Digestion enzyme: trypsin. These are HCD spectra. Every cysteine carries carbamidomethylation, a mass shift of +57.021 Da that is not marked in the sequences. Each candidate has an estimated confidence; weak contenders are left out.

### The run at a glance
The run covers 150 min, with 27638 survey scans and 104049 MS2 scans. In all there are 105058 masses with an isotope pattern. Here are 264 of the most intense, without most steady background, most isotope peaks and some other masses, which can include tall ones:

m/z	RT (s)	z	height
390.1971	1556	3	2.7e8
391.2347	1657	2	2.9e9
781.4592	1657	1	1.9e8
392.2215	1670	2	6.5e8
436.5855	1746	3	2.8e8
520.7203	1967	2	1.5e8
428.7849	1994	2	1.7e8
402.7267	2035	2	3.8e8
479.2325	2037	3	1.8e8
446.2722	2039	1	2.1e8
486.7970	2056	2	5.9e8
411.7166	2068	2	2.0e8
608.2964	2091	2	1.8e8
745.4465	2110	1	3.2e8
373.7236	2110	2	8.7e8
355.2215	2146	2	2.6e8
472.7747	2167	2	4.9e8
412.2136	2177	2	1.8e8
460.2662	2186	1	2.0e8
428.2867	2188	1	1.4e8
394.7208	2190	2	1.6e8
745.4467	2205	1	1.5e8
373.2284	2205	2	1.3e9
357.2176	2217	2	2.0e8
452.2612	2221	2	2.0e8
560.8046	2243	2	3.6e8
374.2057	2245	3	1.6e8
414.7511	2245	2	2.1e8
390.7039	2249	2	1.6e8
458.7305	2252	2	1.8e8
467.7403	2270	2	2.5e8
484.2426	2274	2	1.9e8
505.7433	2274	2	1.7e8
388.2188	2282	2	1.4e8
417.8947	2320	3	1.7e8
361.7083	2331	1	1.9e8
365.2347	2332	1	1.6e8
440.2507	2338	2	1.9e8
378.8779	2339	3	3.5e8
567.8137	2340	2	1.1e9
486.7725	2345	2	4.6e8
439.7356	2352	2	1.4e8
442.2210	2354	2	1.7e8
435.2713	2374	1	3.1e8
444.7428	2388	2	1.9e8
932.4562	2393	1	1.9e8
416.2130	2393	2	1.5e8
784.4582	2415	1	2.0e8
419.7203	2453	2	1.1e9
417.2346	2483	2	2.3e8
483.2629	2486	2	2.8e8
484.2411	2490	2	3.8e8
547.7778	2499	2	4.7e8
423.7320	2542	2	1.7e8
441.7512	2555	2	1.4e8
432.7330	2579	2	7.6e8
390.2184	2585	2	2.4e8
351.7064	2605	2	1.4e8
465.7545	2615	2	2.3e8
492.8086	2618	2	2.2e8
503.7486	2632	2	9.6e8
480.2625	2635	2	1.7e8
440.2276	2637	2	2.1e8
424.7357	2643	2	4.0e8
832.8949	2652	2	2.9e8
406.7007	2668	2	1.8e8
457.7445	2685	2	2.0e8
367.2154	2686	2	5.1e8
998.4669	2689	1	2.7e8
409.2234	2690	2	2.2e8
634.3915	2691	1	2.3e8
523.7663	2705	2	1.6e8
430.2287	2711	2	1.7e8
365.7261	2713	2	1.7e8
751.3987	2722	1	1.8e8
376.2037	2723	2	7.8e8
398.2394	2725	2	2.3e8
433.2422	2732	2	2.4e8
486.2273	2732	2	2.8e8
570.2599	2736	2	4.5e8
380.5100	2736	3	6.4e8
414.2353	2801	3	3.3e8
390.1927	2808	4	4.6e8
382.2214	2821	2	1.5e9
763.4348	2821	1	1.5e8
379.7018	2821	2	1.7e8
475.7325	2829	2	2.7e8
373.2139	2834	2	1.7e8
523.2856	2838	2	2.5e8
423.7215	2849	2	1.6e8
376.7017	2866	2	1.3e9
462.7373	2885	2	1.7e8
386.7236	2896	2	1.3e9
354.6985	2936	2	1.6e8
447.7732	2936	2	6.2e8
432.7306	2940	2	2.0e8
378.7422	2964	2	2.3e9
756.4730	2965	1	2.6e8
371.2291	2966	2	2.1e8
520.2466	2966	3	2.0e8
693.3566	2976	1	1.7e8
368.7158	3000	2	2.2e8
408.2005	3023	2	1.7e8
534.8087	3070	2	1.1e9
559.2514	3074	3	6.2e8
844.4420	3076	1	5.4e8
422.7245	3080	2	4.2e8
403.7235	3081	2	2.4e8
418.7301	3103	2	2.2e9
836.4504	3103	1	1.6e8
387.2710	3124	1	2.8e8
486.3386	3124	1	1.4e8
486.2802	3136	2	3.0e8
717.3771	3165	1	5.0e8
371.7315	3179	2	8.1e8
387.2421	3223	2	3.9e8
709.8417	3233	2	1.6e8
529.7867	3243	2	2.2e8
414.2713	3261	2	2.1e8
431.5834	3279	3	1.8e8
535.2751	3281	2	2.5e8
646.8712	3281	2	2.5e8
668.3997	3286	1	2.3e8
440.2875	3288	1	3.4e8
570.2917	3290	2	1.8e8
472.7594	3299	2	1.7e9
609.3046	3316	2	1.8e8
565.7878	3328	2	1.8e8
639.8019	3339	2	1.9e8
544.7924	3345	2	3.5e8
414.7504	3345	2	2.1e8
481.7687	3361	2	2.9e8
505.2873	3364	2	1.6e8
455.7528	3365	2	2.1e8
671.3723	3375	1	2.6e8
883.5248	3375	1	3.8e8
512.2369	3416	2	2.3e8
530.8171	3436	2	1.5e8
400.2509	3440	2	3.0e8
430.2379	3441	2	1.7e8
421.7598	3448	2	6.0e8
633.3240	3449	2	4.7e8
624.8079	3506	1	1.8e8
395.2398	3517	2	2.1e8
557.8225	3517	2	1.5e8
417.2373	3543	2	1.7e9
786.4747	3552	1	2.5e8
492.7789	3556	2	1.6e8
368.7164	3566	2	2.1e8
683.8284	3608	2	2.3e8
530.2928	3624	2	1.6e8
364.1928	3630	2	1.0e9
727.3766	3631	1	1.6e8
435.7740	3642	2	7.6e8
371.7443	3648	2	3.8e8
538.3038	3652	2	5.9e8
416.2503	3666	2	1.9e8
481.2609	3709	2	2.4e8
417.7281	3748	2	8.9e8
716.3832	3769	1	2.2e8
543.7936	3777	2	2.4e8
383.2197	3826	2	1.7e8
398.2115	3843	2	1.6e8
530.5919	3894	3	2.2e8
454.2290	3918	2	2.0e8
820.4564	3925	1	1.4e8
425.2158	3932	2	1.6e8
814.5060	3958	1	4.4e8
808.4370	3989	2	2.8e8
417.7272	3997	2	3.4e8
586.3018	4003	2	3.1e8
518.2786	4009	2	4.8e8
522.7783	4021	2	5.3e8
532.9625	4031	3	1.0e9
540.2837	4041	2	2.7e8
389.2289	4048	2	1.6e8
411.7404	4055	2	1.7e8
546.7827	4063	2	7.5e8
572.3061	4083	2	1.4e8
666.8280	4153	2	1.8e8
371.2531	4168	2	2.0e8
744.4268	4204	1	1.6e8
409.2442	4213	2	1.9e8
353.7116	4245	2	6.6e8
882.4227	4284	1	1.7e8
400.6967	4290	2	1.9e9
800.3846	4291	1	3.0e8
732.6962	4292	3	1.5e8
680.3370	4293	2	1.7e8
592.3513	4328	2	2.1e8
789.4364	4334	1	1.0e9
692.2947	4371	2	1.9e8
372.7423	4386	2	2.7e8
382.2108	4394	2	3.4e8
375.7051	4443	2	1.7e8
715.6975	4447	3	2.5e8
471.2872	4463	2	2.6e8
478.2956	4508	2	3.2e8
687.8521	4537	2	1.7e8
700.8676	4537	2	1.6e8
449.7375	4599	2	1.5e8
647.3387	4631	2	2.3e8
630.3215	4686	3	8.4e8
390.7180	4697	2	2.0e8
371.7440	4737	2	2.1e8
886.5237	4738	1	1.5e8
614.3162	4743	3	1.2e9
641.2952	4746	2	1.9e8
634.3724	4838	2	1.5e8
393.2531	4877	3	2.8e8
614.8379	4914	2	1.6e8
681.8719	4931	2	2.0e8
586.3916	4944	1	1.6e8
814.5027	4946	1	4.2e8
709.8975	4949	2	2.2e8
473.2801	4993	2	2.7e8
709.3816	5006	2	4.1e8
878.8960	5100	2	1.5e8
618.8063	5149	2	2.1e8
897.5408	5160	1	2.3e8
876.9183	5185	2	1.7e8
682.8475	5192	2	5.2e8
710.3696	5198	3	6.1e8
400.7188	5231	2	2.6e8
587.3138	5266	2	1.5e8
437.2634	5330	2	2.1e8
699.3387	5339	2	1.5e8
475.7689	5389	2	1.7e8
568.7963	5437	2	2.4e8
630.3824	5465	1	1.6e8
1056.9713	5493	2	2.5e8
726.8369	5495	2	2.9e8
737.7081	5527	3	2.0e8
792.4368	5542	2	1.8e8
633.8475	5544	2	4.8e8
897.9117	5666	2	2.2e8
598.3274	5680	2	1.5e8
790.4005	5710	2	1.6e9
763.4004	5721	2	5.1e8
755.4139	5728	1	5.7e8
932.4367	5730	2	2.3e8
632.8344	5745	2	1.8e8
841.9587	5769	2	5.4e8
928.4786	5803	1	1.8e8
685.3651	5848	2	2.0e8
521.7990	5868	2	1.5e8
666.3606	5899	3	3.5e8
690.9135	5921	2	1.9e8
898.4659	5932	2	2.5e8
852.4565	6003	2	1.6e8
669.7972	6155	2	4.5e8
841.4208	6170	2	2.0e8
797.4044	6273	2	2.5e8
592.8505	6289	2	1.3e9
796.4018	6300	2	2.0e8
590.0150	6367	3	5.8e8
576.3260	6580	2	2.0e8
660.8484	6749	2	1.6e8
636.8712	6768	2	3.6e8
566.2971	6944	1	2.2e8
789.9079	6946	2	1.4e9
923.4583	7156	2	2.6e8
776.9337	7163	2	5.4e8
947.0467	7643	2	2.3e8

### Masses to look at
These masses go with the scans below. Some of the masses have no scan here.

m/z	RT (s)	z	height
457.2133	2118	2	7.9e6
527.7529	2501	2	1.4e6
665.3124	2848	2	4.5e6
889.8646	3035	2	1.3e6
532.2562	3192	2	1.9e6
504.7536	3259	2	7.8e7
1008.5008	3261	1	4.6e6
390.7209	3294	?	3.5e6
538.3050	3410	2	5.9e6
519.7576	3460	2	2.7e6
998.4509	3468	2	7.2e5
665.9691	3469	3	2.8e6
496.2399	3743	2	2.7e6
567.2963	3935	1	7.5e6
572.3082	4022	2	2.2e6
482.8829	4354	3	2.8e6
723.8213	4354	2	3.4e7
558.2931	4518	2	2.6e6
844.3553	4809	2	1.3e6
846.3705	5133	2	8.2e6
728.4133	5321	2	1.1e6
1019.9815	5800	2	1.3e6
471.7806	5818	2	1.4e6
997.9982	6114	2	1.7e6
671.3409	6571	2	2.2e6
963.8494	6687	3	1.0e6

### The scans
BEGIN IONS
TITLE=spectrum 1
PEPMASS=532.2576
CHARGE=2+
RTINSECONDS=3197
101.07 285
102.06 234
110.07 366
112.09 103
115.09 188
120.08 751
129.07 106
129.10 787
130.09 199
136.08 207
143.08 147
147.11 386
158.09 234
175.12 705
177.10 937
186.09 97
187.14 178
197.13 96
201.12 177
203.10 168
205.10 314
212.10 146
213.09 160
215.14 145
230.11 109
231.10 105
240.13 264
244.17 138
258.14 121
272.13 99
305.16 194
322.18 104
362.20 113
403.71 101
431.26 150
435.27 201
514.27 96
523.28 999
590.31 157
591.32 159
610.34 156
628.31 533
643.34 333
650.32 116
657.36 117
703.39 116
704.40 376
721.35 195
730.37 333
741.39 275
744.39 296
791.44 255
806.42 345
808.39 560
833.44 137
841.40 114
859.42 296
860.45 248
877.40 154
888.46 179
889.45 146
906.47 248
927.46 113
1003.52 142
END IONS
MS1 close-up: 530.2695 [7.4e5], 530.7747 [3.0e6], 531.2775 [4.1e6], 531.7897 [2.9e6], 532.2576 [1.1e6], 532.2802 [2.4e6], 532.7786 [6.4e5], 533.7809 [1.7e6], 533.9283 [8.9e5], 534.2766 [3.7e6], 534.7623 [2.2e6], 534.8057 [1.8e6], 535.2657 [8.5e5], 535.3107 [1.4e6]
What each peak is:
y1+ +K: 147.11
y4+ +NGL: 431.26
y6+ +PD: 643.34
y6++: 322.18
y7+ +S: 730.37
y8+ +E: 859.42
b2+ +GF: 205.10
y1-H2O+: 129.10
y1-NH3+: 130.09
y8-H2O+: 841.40
a2+: 177.10
imm E: 102.06
imm F: 120.08
Match: GFESPDNGLK
Confidence: near certain, 99%

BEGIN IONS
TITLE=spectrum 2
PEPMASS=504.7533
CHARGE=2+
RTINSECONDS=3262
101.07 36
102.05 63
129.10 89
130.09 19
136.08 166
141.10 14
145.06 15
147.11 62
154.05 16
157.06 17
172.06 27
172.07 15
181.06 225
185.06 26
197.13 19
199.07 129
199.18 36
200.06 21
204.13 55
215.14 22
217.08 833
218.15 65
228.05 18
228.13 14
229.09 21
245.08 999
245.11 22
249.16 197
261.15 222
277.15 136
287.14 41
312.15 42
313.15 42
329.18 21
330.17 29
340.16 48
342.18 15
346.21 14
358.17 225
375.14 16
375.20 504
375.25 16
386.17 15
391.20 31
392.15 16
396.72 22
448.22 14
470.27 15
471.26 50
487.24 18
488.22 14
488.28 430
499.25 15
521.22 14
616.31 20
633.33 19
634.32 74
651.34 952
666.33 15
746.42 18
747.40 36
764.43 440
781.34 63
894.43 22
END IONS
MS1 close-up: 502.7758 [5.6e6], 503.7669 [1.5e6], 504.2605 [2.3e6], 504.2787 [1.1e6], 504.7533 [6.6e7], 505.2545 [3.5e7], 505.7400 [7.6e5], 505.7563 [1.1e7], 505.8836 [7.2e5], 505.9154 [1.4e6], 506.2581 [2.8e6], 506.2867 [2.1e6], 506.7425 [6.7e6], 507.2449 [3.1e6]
What each peak is:
y1+ +K: 147.11
y2+ +G: 204.13
y3+ +G: 261.15
y4+ +N: 375.20
y5+ +I: 488.28
y6+ +Y: 651.34
y7+ +I: 764.43
b2+ +DE: 245.08
y1-H2O+: 129.10
y1-NH3+: 130.09
y5-NH3+: 471.26
y6-NH3+: 634.32
y7-NH3+: 747.40
a2+: 217.08
a3+: 330.17
int. IN: 228.13
int. NGG: 229.09
int. IY-CO: 249.16
int. IY: 277.15
int. INGG: 342.18
int. YIN: 391.20
int. YING: 448.22
imm E: 102.05
imm Y: 136.08
Match: DEIYINGGK
Confidence: near certain, 99%

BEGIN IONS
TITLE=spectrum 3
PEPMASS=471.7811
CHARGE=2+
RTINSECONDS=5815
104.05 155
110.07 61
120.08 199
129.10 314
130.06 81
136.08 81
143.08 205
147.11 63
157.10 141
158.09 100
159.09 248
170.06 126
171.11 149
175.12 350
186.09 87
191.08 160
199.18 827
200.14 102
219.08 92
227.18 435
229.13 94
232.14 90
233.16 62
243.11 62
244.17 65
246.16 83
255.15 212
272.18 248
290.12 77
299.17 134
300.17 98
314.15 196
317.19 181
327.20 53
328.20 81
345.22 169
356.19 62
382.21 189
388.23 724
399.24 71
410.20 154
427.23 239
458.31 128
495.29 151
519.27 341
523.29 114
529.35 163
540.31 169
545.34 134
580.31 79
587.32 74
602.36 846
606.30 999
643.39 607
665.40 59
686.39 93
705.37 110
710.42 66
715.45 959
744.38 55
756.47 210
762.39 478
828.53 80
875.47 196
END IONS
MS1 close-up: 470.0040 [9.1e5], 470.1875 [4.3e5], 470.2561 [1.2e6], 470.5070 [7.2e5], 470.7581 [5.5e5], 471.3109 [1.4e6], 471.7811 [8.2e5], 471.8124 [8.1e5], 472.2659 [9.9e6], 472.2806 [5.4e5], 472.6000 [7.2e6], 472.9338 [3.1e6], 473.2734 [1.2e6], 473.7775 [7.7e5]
What each peak is:
y1+ +R: 175.12
y2+ +G: 232.14
y3+ +L: 345.22
y4+ +L: 458.31
y5+ +A: 529.35
y6+ +N: 643.39
y7+ +L: 756.47
b2+ +WL: 300.17
y1-NH3+: 158.09
y3-NH3+: 328.20
a2+: 272.18
imm W: 159.09
Match: WLNALLGR
Confidence: near certain, 99%

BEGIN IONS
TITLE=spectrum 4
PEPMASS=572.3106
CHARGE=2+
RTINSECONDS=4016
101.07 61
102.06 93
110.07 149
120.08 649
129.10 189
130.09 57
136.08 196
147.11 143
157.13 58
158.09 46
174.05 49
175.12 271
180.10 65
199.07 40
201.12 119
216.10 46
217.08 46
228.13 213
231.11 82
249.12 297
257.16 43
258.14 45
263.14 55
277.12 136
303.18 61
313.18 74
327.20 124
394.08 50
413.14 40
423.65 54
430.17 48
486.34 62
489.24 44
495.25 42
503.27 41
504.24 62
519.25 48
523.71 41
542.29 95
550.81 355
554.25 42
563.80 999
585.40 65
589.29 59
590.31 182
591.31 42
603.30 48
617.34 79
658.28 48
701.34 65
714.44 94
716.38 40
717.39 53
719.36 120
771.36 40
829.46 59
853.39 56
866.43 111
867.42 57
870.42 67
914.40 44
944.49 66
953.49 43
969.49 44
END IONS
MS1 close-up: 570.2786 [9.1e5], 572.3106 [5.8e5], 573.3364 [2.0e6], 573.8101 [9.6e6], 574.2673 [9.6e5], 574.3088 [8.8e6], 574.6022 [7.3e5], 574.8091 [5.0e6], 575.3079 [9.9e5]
What each peak is:
y1+ +R: 175.12
y6+: 716.38
y7+ +L: 829.46
b2+ +KE: 258.14
b5+ +GLN: 542.29
b7+ +ND: 771.36
b8+ +V: 870.42
b9+ +V: 969.49
y1-NH3+: 158.09
y2-NH3+: 257.16
b5-NH3++: 263.14
b8-NH3+: 853.39
precursor-NH3++: 563.80
imm E: 102.06
Match: KEGLNNDVVR
Confidence: near certain, 99%

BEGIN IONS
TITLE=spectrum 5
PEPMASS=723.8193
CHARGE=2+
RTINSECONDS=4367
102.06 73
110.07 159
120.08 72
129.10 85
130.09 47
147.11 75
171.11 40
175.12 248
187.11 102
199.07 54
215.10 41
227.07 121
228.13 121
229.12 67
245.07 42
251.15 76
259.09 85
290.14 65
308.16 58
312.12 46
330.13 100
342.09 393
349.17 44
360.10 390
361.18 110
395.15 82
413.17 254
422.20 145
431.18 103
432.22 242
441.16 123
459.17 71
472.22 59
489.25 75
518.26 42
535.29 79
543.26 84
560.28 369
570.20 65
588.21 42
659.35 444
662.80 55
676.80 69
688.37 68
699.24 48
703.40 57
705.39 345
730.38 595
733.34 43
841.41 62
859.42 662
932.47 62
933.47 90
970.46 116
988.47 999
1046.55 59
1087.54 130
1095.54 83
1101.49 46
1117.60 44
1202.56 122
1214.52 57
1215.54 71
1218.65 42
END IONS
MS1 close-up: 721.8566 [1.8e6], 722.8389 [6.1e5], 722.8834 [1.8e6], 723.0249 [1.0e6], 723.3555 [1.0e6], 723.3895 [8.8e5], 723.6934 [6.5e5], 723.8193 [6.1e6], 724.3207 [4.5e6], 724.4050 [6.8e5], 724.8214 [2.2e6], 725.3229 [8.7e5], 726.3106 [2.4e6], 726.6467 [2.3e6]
What each peak is:
y1+ +R: 175.12
y2+ +D: 290.14
y3+ +A: 361.18
y4+ +A: 432.22
y5+ +Q: 560.28
y6+ +V: 659.35
y7+ +A: 730.38
y8+ +E: 859.42
y9+ +E: 988.47
y10+ +V: 1087.54
y11+ +D: 1202.56
b2+ +ED: 245.07
b3+ +D: 360.10
b4+ +V: 459.17
b5+ +E: 588.21
y5-NH3+: 543.26
y8-H2O+: 841.41
y9-H2O+: 970.46
b2-H2O+: 227.07
b3-H2O+: 342.09
b4-H2O+: 441.16
b5-H2O+: 570.20
b6-H2O+: 699.24
a1+: 102.06
a4+: 431.18
int. AV: 171.11
int. DV-CO: 187.11
int. DV: 215.10
int. VQ: 228.13
int. VE: 229.12
int. EE: 259.09
int. DDV: 330.13
Match: EDDVEEAVQAADR
Confidence: near certain, 99%

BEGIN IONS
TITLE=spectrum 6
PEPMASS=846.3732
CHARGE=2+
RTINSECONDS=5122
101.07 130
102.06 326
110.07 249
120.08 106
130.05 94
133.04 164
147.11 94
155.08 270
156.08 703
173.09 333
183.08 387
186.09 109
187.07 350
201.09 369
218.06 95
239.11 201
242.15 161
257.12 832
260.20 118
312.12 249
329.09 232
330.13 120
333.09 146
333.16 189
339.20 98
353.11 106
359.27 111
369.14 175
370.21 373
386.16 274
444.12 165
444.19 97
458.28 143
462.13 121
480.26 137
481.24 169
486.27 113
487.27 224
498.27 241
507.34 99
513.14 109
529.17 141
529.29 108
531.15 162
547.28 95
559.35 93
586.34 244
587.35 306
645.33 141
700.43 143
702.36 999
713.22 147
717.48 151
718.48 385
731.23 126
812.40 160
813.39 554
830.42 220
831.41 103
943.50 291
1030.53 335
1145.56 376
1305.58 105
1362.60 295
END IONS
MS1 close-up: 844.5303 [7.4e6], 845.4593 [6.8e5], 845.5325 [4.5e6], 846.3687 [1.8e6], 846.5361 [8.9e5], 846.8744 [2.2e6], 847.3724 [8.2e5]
What each peak is:
y1+ +H: 156.08
y2+ +T: 257.12
y3+ +I: 370.21
y4+ +Q: 498.27
y5+ +F: 645.33
y6+ +G: 702.36
y7+ +Q: 830.42
y8+ +L: 943.50
y9+ +S: 1030.53
y10+ +D: 1145.56
y11+ +C: 1305.58
y12+ +G: 1362.60
b2+ +EA: 201.09
b3+ +E: 330.13
y2-H2O+: 239.11
y4-H2O+: 480.26
y4-NH3+: 481.24
y7-H2O+: 812.40
y7-NH3+: 813.39
b2-H2O+: 183.08
b3-H2O+: 312.12
b4-H2O+: 369.14
b5-H2O+: 529.17
b7-H2O+: 731.23
a1+: 102.06
a2+: 173.09
int. QG: 186.09
int. EG: 187.07
int. GC: 218.06
int. LQ: 242.15
int. GCD: 333.09
int. QGF: 333.16
int. EGCD: 462.13
imm Q: 101.07
imm H: 110.07
imm F: 120.08
imm C(cam): 133.04
Match: EAEGCDSLQGFQITH
Confidence: near certain, 99%

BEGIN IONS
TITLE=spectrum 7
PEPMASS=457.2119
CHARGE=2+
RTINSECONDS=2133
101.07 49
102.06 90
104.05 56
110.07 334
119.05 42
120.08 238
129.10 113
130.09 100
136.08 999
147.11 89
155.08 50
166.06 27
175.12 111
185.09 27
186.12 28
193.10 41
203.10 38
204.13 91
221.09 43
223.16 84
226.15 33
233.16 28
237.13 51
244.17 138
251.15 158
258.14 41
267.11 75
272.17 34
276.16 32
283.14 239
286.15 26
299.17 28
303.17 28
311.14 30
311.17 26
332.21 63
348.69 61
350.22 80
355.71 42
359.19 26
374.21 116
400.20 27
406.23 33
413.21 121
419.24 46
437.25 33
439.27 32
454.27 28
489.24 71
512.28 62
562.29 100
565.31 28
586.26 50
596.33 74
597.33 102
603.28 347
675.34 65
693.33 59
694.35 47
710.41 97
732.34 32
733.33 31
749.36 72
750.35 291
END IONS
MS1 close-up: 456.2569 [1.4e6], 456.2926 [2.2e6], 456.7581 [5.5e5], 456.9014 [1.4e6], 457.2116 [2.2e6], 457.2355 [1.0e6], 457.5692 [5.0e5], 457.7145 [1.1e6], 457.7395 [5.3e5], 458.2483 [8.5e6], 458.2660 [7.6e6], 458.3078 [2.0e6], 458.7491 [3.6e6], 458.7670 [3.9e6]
What each peak is:
y1+ +R: 175.12
y2+ +P: 272.17
y6+: 749.36
b2+ +YG: 221.09
y6-NH3+: 732.34
a2+: 193.10
imm Q: 101.07
imm E: 102.06
imm Y: 136.08
Match: YGQEYPR isolated at M+1
Confidence: long shot, 35%
Other contenders: YGMGTAASR (long shot, 15%); YGQ[Deamidated]EYPR (long shot, 5%)

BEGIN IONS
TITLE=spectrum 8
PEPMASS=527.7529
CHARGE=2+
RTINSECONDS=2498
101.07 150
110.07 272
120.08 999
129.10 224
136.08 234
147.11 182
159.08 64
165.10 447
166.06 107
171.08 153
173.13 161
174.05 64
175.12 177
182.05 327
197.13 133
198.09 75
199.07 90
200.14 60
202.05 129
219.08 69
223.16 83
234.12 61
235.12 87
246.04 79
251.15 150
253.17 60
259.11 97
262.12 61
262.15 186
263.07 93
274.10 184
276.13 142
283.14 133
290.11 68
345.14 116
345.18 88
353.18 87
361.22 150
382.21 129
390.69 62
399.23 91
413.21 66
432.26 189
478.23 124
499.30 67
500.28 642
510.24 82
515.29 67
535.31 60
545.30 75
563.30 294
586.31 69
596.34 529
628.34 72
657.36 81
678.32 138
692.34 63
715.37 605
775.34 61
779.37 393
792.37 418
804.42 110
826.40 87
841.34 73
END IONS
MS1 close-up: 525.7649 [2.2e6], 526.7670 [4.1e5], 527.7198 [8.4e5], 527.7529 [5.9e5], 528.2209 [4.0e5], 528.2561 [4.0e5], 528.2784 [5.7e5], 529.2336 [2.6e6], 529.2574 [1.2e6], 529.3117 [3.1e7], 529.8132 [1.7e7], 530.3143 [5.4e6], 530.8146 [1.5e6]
What each peak is:
y1+ +R: 175.12
y4+ +ELQ: 545.30
y5+ +M[Oxidation]: 692.34
y6+ +S: 779.37
b2+ +FQ: 276.13
y3-NH3+: 399.23
y5-CH4SO+: 628.34
y6-CH4SO+: 715.37
b2-NH3+: 259.11
imm Q: 101.07
imm F: 120.08
Match: FQSM[Oxidation]ELQR
Confidence: near certain, 98%

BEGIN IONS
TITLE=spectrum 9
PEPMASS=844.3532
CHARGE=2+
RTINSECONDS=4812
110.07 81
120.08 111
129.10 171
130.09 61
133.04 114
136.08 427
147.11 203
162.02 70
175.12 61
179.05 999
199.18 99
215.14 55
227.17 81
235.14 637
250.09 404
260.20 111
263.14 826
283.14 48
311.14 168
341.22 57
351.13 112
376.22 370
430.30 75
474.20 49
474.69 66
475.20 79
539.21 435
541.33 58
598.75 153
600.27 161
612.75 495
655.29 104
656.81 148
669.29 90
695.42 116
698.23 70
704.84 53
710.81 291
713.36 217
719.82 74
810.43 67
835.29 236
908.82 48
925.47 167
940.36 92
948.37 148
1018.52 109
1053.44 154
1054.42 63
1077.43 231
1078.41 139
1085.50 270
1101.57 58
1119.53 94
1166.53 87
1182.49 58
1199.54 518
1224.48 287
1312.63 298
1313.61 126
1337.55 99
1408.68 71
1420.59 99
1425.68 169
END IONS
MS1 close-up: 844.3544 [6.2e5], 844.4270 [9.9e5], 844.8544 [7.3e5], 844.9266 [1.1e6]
What each peak is: nothing assigned
Match: unknown
Some peaks fit a peptide that may have been co-isolated: YVLLNCDDHQGLLK, 2+, precursor 844.43. Ions: y1+ 147.11, y2+ 260.20, b2+ 263.14, b3+ 376.22, y4+ 430.30, y6+ 695.42, y8+ 925.47, y9+ 1085.50, y10+ 1199.54, y11+ 1312.63

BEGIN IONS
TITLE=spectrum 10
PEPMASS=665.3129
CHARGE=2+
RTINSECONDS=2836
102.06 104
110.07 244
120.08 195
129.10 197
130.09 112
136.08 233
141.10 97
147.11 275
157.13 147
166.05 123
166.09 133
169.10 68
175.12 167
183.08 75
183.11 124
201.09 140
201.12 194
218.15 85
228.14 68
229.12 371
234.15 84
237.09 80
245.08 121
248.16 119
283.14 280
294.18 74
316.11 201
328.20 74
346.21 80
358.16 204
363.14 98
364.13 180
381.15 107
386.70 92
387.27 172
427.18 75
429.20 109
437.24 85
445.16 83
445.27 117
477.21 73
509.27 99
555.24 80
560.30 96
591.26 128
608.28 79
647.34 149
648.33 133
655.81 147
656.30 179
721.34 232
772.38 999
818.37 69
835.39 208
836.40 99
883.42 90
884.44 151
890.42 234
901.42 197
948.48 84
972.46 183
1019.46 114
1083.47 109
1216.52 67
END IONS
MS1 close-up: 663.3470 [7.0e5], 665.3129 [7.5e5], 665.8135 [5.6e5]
What each peak is:
y1+ +K: 147.11
y2+ +A: 218.15
y3+ +Q: 346.21
y4+ +V: 445.27
y5+ +D: 560.30
y7+ +PD: 772.38
y7++: 386.70
y8+ +E: 901.42
y9+ +A: 972.46
y11+ +DE: 1216.52
b2+ +LD: 229.12
b3+ +E: 358.16
b4+ +A: 429.20
y1-H2O+: 129.10
y1-NH3+: 130.09
y3-H2O+: 328.20
y8-H2O+: 883.42
y10-H2O+: 1083.47
a2+: 201.12
precursor-H2O++: 656.30
int. DEA: 316.11
int. EAEP: 427.18
int. DEAE: 445.16
int. PDDVQ: 555.24
imm E: 102.06
Match: LDEAEPDDVQAK
Confidence: near certain, 99%

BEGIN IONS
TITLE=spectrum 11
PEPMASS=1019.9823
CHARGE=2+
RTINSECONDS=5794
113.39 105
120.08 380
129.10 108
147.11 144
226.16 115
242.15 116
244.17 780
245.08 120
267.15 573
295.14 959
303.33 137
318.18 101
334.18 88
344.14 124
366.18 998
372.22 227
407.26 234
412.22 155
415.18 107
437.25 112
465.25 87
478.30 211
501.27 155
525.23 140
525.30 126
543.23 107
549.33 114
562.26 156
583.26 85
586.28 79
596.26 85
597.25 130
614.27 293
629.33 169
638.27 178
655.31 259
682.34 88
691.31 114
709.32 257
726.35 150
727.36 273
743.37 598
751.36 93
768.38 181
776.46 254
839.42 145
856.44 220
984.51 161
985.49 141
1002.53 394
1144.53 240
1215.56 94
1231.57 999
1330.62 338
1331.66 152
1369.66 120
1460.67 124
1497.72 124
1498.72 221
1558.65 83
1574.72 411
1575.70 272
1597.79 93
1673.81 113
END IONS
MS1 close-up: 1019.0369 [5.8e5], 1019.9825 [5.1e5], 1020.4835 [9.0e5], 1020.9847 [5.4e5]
What each peak is:
y1+ +K: 147.11
y2+ +P: 244.17
y4+ +GA: 372.22
y5+ +E: 501.27
y6+ +Q: 629.33
y7+ +N: 743.37
y8+ +I: 856.44
y9+ +Q: 984.51
y10+ +C: 1144.53
y11+ +S: 1231.57
y12+ +V: 1330.62
y14+ +DE: 1574.72
y15+ +V: 1673.81
b2+ +FF: 295.14
b3+ +A: 366.18
b4+ +V: 465.25
b6+ +DE: 709.32
y1-H2O+: 129.10
y2-H2O+: 226.16
y7-NH3+: 726.35
y8-NH3+: 839.42
b5-H2O+: 562.26
b6-H2O+: 691.31
a2+: 267.15
a4+: 437.25
int. QI: 242.15
int. DE: 245.08
int. FAV: 318.18
int. VDE: 344.14
int. AVDE: 415.18
imm F: 120.08
Match: FFAVDEVSCQINQEGAPK
Confidence: near certain, 99%

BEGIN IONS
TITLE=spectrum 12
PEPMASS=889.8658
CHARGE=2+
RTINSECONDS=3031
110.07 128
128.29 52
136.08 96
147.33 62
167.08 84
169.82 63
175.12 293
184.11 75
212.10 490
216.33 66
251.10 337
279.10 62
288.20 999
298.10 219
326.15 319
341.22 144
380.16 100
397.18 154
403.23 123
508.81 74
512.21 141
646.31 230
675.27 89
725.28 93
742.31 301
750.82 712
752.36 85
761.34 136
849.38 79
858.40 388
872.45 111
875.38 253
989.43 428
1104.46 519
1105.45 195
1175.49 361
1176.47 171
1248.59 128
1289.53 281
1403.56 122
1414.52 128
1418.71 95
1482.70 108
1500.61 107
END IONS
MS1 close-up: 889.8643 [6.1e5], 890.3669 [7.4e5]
What each peak is:
y1+ +R: 175.12
y2+ +I: 288.20
y3+ +D: 403.23
y5+ +NE: 646.31
y6+ +D: 761.34
y7+ +N: 875.38
y8+ +N: 989.43
y10+ +AD: 1175.49
y11+ +N: 1289.53
y13++ +PN: 750.82
b2+ +DY: 279.10
b6+: 675.27
y13-NH3++: 742.31
a2+: 251.10
int. PN-CO: 184.11
int. PN: 212.10
int. PNN: 326.15
int. PNNA: 397.18
int. PNNAD: 512.21
imm Y: 136.08
Match: DYPNNADNNDNEDIR
Confidence: near certain, 99%

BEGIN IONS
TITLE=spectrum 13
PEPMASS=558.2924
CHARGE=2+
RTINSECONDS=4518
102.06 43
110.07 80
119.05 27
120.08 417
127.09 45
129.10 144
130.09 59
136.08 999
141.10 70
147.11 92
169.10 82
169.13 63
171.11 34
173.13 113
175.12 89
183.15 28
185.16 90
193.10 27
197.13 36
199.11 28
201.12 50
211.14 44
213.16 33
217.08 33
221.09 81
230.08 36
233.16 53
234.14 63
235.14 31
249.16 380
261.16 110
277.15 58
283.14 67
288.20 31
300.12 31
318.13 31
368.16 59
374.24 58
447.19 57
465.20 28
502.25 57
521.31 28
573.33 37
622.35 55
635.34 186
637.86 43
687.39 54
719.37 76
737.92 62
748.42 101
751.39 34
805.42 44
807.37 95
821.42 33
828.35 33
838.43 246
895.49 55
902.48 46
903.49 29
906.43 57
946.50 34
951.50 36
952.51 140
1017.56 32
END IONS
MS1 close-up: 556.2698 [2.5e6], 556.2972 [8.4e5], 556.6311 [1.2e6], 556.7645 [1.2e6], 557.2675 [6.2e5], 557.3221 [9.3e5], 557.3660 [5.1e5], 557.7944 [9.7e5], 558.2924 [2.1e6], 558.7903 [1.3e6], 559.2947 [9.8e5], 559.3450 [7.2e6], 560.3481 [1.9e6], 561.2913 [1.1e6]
What each peak is:
y1+ +K: 147.11
y2+ +S: 234.14
y6+: 635.34
y7+ +L: 748.42
y8+ +F: 895.49
y9+ +G: 952.51
b2+ +YG: 221.09
b3+ +F: 368.16
y1-H2O+: 129.10
y1-NH3+: 130.09
a2+: 193.10
int. LS-CO: 173.13
int. LS: 201.12
imm F: 120.08
imm Y: 136.08
Match: YGFLSNSISK
Confidence: near certain, 99%

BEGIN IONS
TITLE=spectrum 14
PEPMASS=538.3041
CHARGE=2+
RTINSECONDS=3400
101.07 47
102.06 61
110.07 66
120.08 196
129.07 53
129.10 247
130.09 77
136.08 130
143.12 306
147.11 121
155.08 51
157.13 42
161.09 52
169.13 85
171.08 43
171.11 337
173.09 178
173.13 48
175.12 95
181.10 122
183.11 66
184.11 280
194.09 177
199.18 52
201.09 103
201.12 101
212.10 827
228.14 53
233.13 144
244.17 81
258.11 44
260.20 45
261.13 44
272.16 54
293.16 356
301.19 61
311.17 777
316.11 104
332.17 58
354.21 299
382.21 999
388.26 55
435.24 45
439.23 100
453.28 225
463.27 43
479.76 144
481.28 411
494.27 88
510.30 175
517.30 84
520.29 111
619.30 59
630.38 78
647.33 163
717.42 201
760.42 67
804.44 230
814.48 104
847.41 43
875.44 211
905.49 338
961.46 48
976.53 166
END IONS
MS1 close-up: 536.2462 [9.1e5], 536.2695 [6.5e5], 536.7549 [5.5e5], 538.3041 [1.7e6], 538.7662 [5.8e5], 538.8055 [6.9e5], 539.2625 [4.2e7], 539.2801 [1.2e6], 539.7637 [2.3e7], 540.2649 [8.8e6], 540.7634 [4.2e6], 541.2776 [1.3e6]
What each peak is:
y1+ +K: 147.11
y2+ +L: 260.20
y3+ +Q: 388.26
y4+ +E: 517.30
y5+ +L: 630.38
y6+ +S: 717.42
y7+ +S: 804.44
y8+ +T: 905.49
y9+ +A: 976.53
b2+ +VA: 171.11
b3+ +T: 272.16
y1-H2O+: 129.10
y1-NH3+: 130.09
y9-H2O++: 479.76
a2+: 143.12
a3+: 244.17
imm Q: 101.07
imm E: 102.06
Match: VATSSLEQLK
Confidence: near certain, 99%

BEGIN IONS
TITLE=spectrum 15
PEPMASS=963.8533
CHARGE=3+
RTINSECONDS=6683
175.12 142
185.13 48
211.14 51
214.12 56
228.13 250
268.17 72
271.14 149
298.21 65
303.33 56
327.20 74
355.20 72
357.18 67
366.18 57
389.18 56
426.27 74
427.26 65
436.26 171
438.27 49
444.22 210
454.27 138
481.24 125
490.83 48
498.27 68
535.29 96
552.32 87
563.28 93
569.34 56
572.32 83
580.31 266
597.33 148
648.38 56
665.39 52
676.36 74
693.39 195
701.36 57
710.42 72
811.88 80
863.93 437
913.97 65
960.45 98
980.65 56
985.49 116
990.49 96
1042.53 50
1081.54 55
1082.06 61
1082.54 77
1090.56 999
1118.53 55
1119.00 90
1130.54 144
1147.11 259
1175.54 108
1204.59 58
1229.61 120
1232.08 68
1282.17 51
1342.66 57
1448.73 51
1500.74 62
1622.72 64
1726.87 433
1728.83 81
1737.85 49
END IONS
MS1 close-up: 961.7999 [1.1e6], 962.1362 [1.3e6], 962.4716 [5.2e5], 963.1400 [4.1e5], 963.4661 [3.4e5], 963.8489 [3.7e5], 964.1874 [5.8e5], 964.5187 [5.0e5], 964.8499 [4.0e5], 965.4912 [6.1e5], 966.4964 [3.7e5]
What each peak is:
y1+ +R: 175.12
y4+ +PGD: 444.22
y5+ +K: 572.32
y6+ +E: 701.36
y10+: 1130.54
y11+ +V: 1229.61
y14+ +GTI: 1500.74
y16+ +PE: 1726.87
y16++: 863.93
y19++ +GSV: 985.49
y21++ +PL: 1090.56
y22++ +L: 1147.11
y25++ +GNV: 1282.17
b2+ +LN: 228.13
b3+ +V: 327.20
b5+ +GN: 498.27
b6+ +V: 597.33
b7+ +L: 710.42
y21-H2O++: 1081.54
y21-NH3++: 1082.06
b5-NH3+: 481.24
b6-NH3+: 580.31
b7-NH3+: 693.39
a6+: 569.34
int. LP: 211.14
int. NV: 214.12
int. PLG: 268.17
int. NVG: 271.14
int. EKP: 355.20
int. PLGSV: 454.27
Match: LNVGNVLPLGSVPEGTIVSNVEEKPGDR
Confidence: near certain, 99%

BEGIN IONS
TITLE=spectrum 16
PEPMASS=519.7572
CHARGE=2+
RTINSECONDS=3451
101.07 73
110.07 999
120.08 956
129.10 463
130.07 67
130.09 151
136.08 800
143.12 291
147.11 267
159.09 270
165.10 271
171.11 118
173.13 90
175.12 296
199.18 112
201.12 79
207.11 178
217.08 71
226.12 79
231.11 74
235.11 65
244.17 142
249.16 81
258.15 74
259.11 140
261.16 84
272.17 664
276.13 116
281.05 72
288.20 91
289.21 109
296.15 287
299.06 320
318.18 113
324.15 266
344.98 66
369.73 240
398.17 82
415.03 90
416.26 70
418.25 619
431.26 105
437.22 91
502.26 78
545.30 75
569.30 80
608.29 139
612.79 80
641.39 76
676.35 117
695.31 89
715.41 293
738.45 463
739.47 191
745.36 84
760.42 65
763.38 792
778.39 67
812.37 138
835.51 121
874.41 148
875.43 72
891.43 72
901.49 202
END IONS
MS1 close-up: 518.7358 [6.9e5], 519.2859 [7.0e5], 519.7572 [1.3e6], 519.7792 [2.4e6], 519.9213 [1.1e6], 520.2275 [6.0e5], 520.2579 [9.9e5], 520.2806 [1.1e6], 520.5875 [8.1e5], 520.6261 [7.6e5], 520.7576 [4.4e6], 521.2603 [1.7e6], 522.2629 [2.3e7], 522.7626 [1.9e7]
Against scan 8, this peptide measures about 15.99 Da lighter. Shared peaks include that scan's b2+, y1+ and y4+. Shifted by that mass: scan 8's y5+ to 676.35, y6+ to 763.38.
What each peak is:
y1+ +R: 175.12
y3+ +LQ: 416.26
y4+ +E: 545.30
y5+ +M: 676.35
y6+ +S: 763.38
y7+ +Q: 891.43
b2+ +FQ: 276.13
y6-H2O+: 745.36
y7-NH3+: 874.41
y7-H2O++: 437.22
b2-NH3+: 259.11
imm Q: 101.07
imm F: 120.08
Match: FQSMELQR
Confidence: near certain, 99%

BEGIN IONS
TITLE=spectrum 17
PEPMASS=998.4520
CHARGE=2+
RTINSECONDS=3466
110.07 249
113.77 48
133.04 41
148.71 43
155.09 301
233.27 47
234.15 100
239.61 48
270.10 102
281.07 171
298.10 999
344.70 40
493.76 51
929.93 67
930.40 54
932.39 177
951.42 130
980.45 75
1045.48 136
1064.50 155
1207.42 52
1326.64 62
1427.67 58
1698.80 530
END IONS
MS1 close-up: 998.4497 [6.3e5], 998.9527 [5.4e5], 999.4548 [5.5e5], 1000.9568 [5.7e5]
What each peak is:
y2+ +SK: 234.15
y8+: 951.42
y9+ +I: 1064.50
y11+ +YV: 1326.64
y12+ +T: 1427.67
y15+ +PSS: 1698.80
y16++ +C: 929.93
b2+ +HC: 298.10
b8+: 932.39
b9+ +I: 1045.48
a2+: 270.10
imm H: 110.07
imm C(cam): 133.04
Match: HCPSSTYVICNDTNLSK
Confidence: very likely, 90%

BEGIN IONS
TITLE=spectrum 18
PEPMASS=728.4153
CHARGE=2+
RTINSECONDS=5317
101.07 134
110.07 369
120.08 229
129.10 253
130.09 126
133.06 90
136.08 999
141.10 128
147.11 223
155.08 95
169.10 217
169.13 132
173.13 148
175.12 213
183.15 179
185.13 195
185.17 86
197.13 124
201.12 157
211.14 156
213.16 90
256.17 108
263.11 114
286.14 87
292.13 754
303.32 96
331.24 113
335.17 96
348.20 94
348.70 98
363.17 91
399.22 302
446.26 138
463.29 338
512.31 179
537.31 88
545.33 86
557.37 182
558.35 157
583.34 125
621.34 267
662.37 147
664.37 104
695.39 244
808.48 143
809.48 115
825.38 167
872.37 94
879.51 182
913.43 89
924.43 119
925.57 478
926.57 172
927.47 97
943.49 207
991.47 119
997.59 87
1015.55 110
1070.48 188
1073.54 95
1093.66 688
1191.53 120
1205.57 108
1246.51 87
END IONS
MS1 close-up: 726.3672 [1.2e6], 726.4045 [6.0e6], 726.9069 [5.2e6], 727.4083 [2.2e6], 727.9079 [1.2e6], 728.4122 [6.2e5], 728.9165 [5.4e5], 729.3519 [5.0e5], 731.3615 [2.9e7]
What each peak is:
y1+ +K: 147.11
y5+: 557.37
y9+: 925.57
y9++: 463.29
y11+ +PA: 1093.66
b3+ +GAY: 292.13
b4+ +A: 363.17
y1-H2O+: 129.10
y1-NH3+: 130.09
a2+: 101.07
a4+: 335.17
int. TPS: 286.14
int. TPSL: 399.22
int. PAPVAT: 537.31
imm Y: 136.08
Match: GAYAPAPVATPSLLK
Confidence: very likely, 85%

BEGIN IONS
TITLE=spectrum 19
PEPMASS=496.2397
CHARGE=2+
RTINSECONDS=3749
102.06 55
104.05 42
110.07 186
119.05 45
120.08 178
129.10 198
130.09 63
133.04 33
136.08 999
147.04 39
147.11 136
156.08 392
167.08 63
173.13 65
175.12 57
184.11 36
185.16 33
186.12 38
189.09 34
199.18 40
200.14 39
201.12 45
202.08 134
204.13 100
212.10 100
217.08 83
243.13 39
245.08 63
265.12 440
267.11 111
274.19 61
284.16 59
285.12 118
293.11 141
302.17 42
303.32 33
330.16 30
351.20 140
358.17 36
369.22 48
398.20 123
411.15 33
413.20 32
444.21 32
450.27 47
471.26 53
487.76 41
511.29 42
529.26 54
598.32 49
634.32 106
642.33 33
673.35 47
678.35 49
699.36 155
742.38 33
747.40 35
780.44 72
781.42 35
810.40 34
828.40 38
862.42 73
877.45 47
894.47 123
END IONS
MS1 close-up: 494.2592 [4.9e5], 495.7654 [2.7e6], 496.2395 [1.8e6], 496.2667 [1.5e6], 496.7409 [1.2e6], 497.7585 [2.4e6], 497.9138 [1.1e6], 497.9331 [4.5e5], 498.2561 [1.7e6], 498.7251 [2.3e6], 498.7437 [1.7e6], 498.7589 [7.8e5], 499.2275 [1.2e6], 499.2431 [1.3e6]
Compared with scan 2, this peptide measures about 17.03 Da lighter. Recurring here: scan 2's b2+, y1+ and y2+. Shifted by that mass: scan 2's y4+ to 358.17, y5+ to 471.26, y7+ to 747.40.
What each peak is:
y1+ +K: 147.11
y2+ +G: 204.13
y4+ +N[Ammonia-loss]G: 358.17
y5+ +I: 471.26
y7+ +IY: 747.40
b2+ +DE: 245.08
y1-H2O+: 129.10
y1-NH3+: 130.09
y2-H2O+: 186.12
a2+: 217.08
a3+: 330.16
imm E: 102.06
imm Y: 136.08
Match: DEIYIN[Ammonia-loss]GGK
Confidence: likely, 70%

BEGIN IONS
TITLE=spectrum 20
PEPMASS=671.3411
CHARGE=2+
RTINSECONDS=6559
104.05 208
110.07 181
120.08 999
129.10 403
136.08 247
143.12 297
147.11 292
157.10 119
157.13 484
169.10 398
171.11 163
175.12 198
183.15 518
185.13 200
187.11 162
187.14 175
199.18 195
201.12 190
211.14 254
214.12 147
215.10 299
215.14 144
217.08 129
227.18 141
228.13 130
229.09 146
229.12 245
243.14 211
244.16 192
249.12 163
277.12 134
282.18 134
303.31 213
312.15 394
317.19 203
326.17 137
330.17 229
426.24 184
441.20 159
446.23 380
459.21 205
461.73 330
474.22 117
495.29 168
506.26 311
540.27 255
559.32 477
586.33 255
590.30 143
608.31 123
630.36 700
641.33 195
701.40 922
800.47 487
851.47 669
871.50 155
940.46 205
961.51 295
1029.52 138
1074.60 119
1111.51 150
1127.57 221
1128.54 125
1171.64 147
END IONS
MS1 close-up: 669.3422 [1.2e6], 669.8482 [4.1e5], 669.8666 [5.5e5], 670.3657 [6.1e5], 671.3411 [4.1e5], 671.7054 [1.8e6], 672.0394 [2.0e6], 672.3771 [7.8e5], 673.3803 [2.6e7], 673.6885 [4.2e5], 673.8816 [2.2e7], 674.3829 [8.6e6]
What each peak is:
y1+ +K: 147.11
y2+ +P: 244.16
y5+ +FSY: 641.33
y7+ +PI: 851.47
y7++: 426.24
y9+ +FE: 1127.57
b2+ +VD: 215.10
y1-H2O+: 129.10
a2+: 187.11
int. PIFSY: 608.31
imm F: 120.08
imm Y: 136.08
Match: VDFEPIFSYPK
Confidence: near certain, 99%

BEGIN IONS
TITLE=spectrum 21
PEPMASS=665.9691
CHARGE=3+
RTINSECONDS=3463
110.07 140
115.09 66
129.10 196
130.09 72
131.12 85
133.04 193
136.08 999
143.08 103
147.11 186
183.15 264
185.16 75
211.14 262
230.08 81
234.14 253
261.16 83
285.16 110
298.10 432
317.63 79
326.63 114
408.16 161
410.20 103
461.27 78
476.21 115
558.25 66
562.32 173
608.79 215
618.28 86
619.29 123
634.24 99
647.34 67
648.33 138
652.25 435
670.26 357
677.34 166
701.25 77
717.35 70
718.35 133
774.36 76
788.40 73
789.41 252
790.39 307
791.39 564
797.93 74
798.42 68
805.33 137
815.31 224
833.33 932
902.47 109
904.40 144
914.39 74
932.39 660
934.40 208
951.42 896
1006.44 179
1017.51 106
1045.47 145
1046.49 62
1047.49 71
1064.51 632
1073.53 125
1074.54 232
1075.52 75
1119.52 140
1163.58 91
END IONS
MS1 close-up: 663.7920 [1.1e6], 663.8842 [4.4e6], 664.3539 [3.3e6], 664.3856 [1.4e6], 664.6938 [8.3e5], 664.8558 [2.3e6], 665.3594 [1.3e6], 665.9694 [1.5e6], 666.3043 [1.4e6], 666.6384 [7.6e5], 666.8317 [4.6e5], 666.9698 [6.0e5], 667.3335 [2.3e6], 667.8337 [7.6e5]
The same neutral mass as scan 17, in a different charge state and at about the same time. Shared peaks include scan 17's b2+, b8+, b9+, y2+, y8+ and y9+.
What each peak is:
y1+ +K: 147.11
y2+ +S: 234.14
y4+ +NL: 461.27
y5+ +T: 562.32
y6+ +D: 677.34
y7+ +N: 791.39
y8+ +C: 951.42
y8++: 476.21
y9+ +I: 1064.51
y10+ +V: 1163.58
b2+ +HC: 298.10
b6+: 670.26
b7+ +Y: 833.33
b8+ +V: 932.39
b9+ +I: 1045.47
y1-H2O+: 129.10
y1-NH3+: 130.09
y7-NH3+: 774.36
y8-NH3+: 934.40
y9-H2O+: 1046.49
y9-NH3+: 1047.49
b6-H2O+: 652.25
b6-H2O++: 326.63
b7-H2O+: 815.31
b7-H2O++: 408.16
b8-H2O+: 914.39
a7+: 805.33
a8+: 904.40
int. ND: 230.08
imm H: 110.07
imm C(cam): 133.04
imm Y: 136.08
Match: HCPSSTYVICNDTNLSK
Confidence: near certain, 99%

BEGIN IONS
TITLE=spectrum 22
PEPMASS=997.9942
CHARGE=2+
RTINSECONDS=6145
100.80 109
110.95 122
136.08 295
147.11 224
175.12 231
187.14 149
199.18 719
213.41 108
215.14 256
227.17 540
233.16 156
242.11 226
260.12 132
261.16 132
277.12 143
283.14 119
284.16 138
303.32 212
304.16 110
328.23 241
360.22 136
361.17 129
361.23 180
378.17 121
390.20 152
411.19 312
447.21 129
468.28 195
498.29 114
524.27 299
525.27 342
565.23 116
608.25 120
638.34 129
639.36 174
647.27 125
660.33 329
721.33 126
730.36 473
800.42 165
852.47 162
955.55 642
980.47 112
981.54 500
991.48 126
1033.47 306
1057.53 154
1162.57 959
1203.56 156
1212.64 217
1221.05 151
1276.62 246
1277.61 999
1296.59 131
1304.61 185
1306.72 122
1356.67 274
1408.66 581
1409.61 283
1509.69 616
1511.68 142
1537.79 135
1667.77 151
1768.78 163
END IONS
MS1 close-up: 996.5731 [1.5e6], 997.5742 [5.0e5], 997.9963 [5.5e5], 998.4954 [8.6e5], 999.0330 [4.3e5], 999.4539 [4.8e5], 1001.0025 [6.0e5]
What each peak is:
y1+ +R: 175.12
y2+ +E: 304.16
y5+ +NLE: 660.33
y9+: 1162.57
y10+ +D: 1277.61
y11+ +M: 1408.66
y12+ +T: 1509.69
y14+ +SA: 1667.77
y15+ +T: 1768.78
b2+ +II: 227.17
b3+ +T: 328.23
b5-H2O+: 468.28
a2+: 199.18
int. TSA-H2O: 242.11
int. TSA: 260.12
int. TSAT: 361.17
imm Y: 136.08
Match: IITSATMDYPEINLEER
Confidence: near certain, 99%

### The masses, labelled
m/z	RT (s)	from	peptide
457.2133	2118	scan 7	YGQEYPR isolated at M+1 (only a guess)
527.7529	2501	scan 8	FQSM[Oxidation]ELQR
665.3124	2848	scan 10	LDEAEPDDVQAK
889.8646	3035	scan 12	DYPNNADNNDNEDIR
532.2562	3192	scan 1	GFESPDNGLK
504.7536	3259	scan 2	DEIYINGGK
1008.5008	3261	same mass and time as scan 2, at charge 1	DEIYINGGK
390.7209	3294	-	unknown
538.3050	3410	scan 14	VATSSLEQLK
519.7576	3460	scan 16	FQSMELQR
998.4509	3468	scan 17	HCPSSTYVICNDTNLSK
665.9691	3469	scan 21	HCPSSTYVICNDTNLSK
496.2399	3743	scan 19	DEIYIN[Ammonia-loss]GGK (uncertain)
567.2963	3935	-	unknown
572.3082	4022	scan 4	KEGLNNDVVR
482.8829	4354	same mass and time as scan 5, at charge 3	EDDVEEAVQAADR
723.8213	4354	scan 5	EDDVEEAVQAADR
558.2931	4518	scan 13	YGFLSNSISK
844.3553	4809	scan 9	unknown
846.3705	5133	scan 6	EAEGCDSLQGFQITH
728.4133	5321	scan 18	GAYAPAPVATPSLLK
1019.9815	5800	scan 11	FFAVDEVSCQINQEGAPK
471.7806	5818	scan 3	WLNALLGR
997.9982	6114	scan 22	IITSATMDYPEINLEER
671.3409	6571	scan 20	VDFEPIFSYPK
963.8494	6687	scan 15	LNVGNVLPLGSVPEGTIVSNVEEKPGDR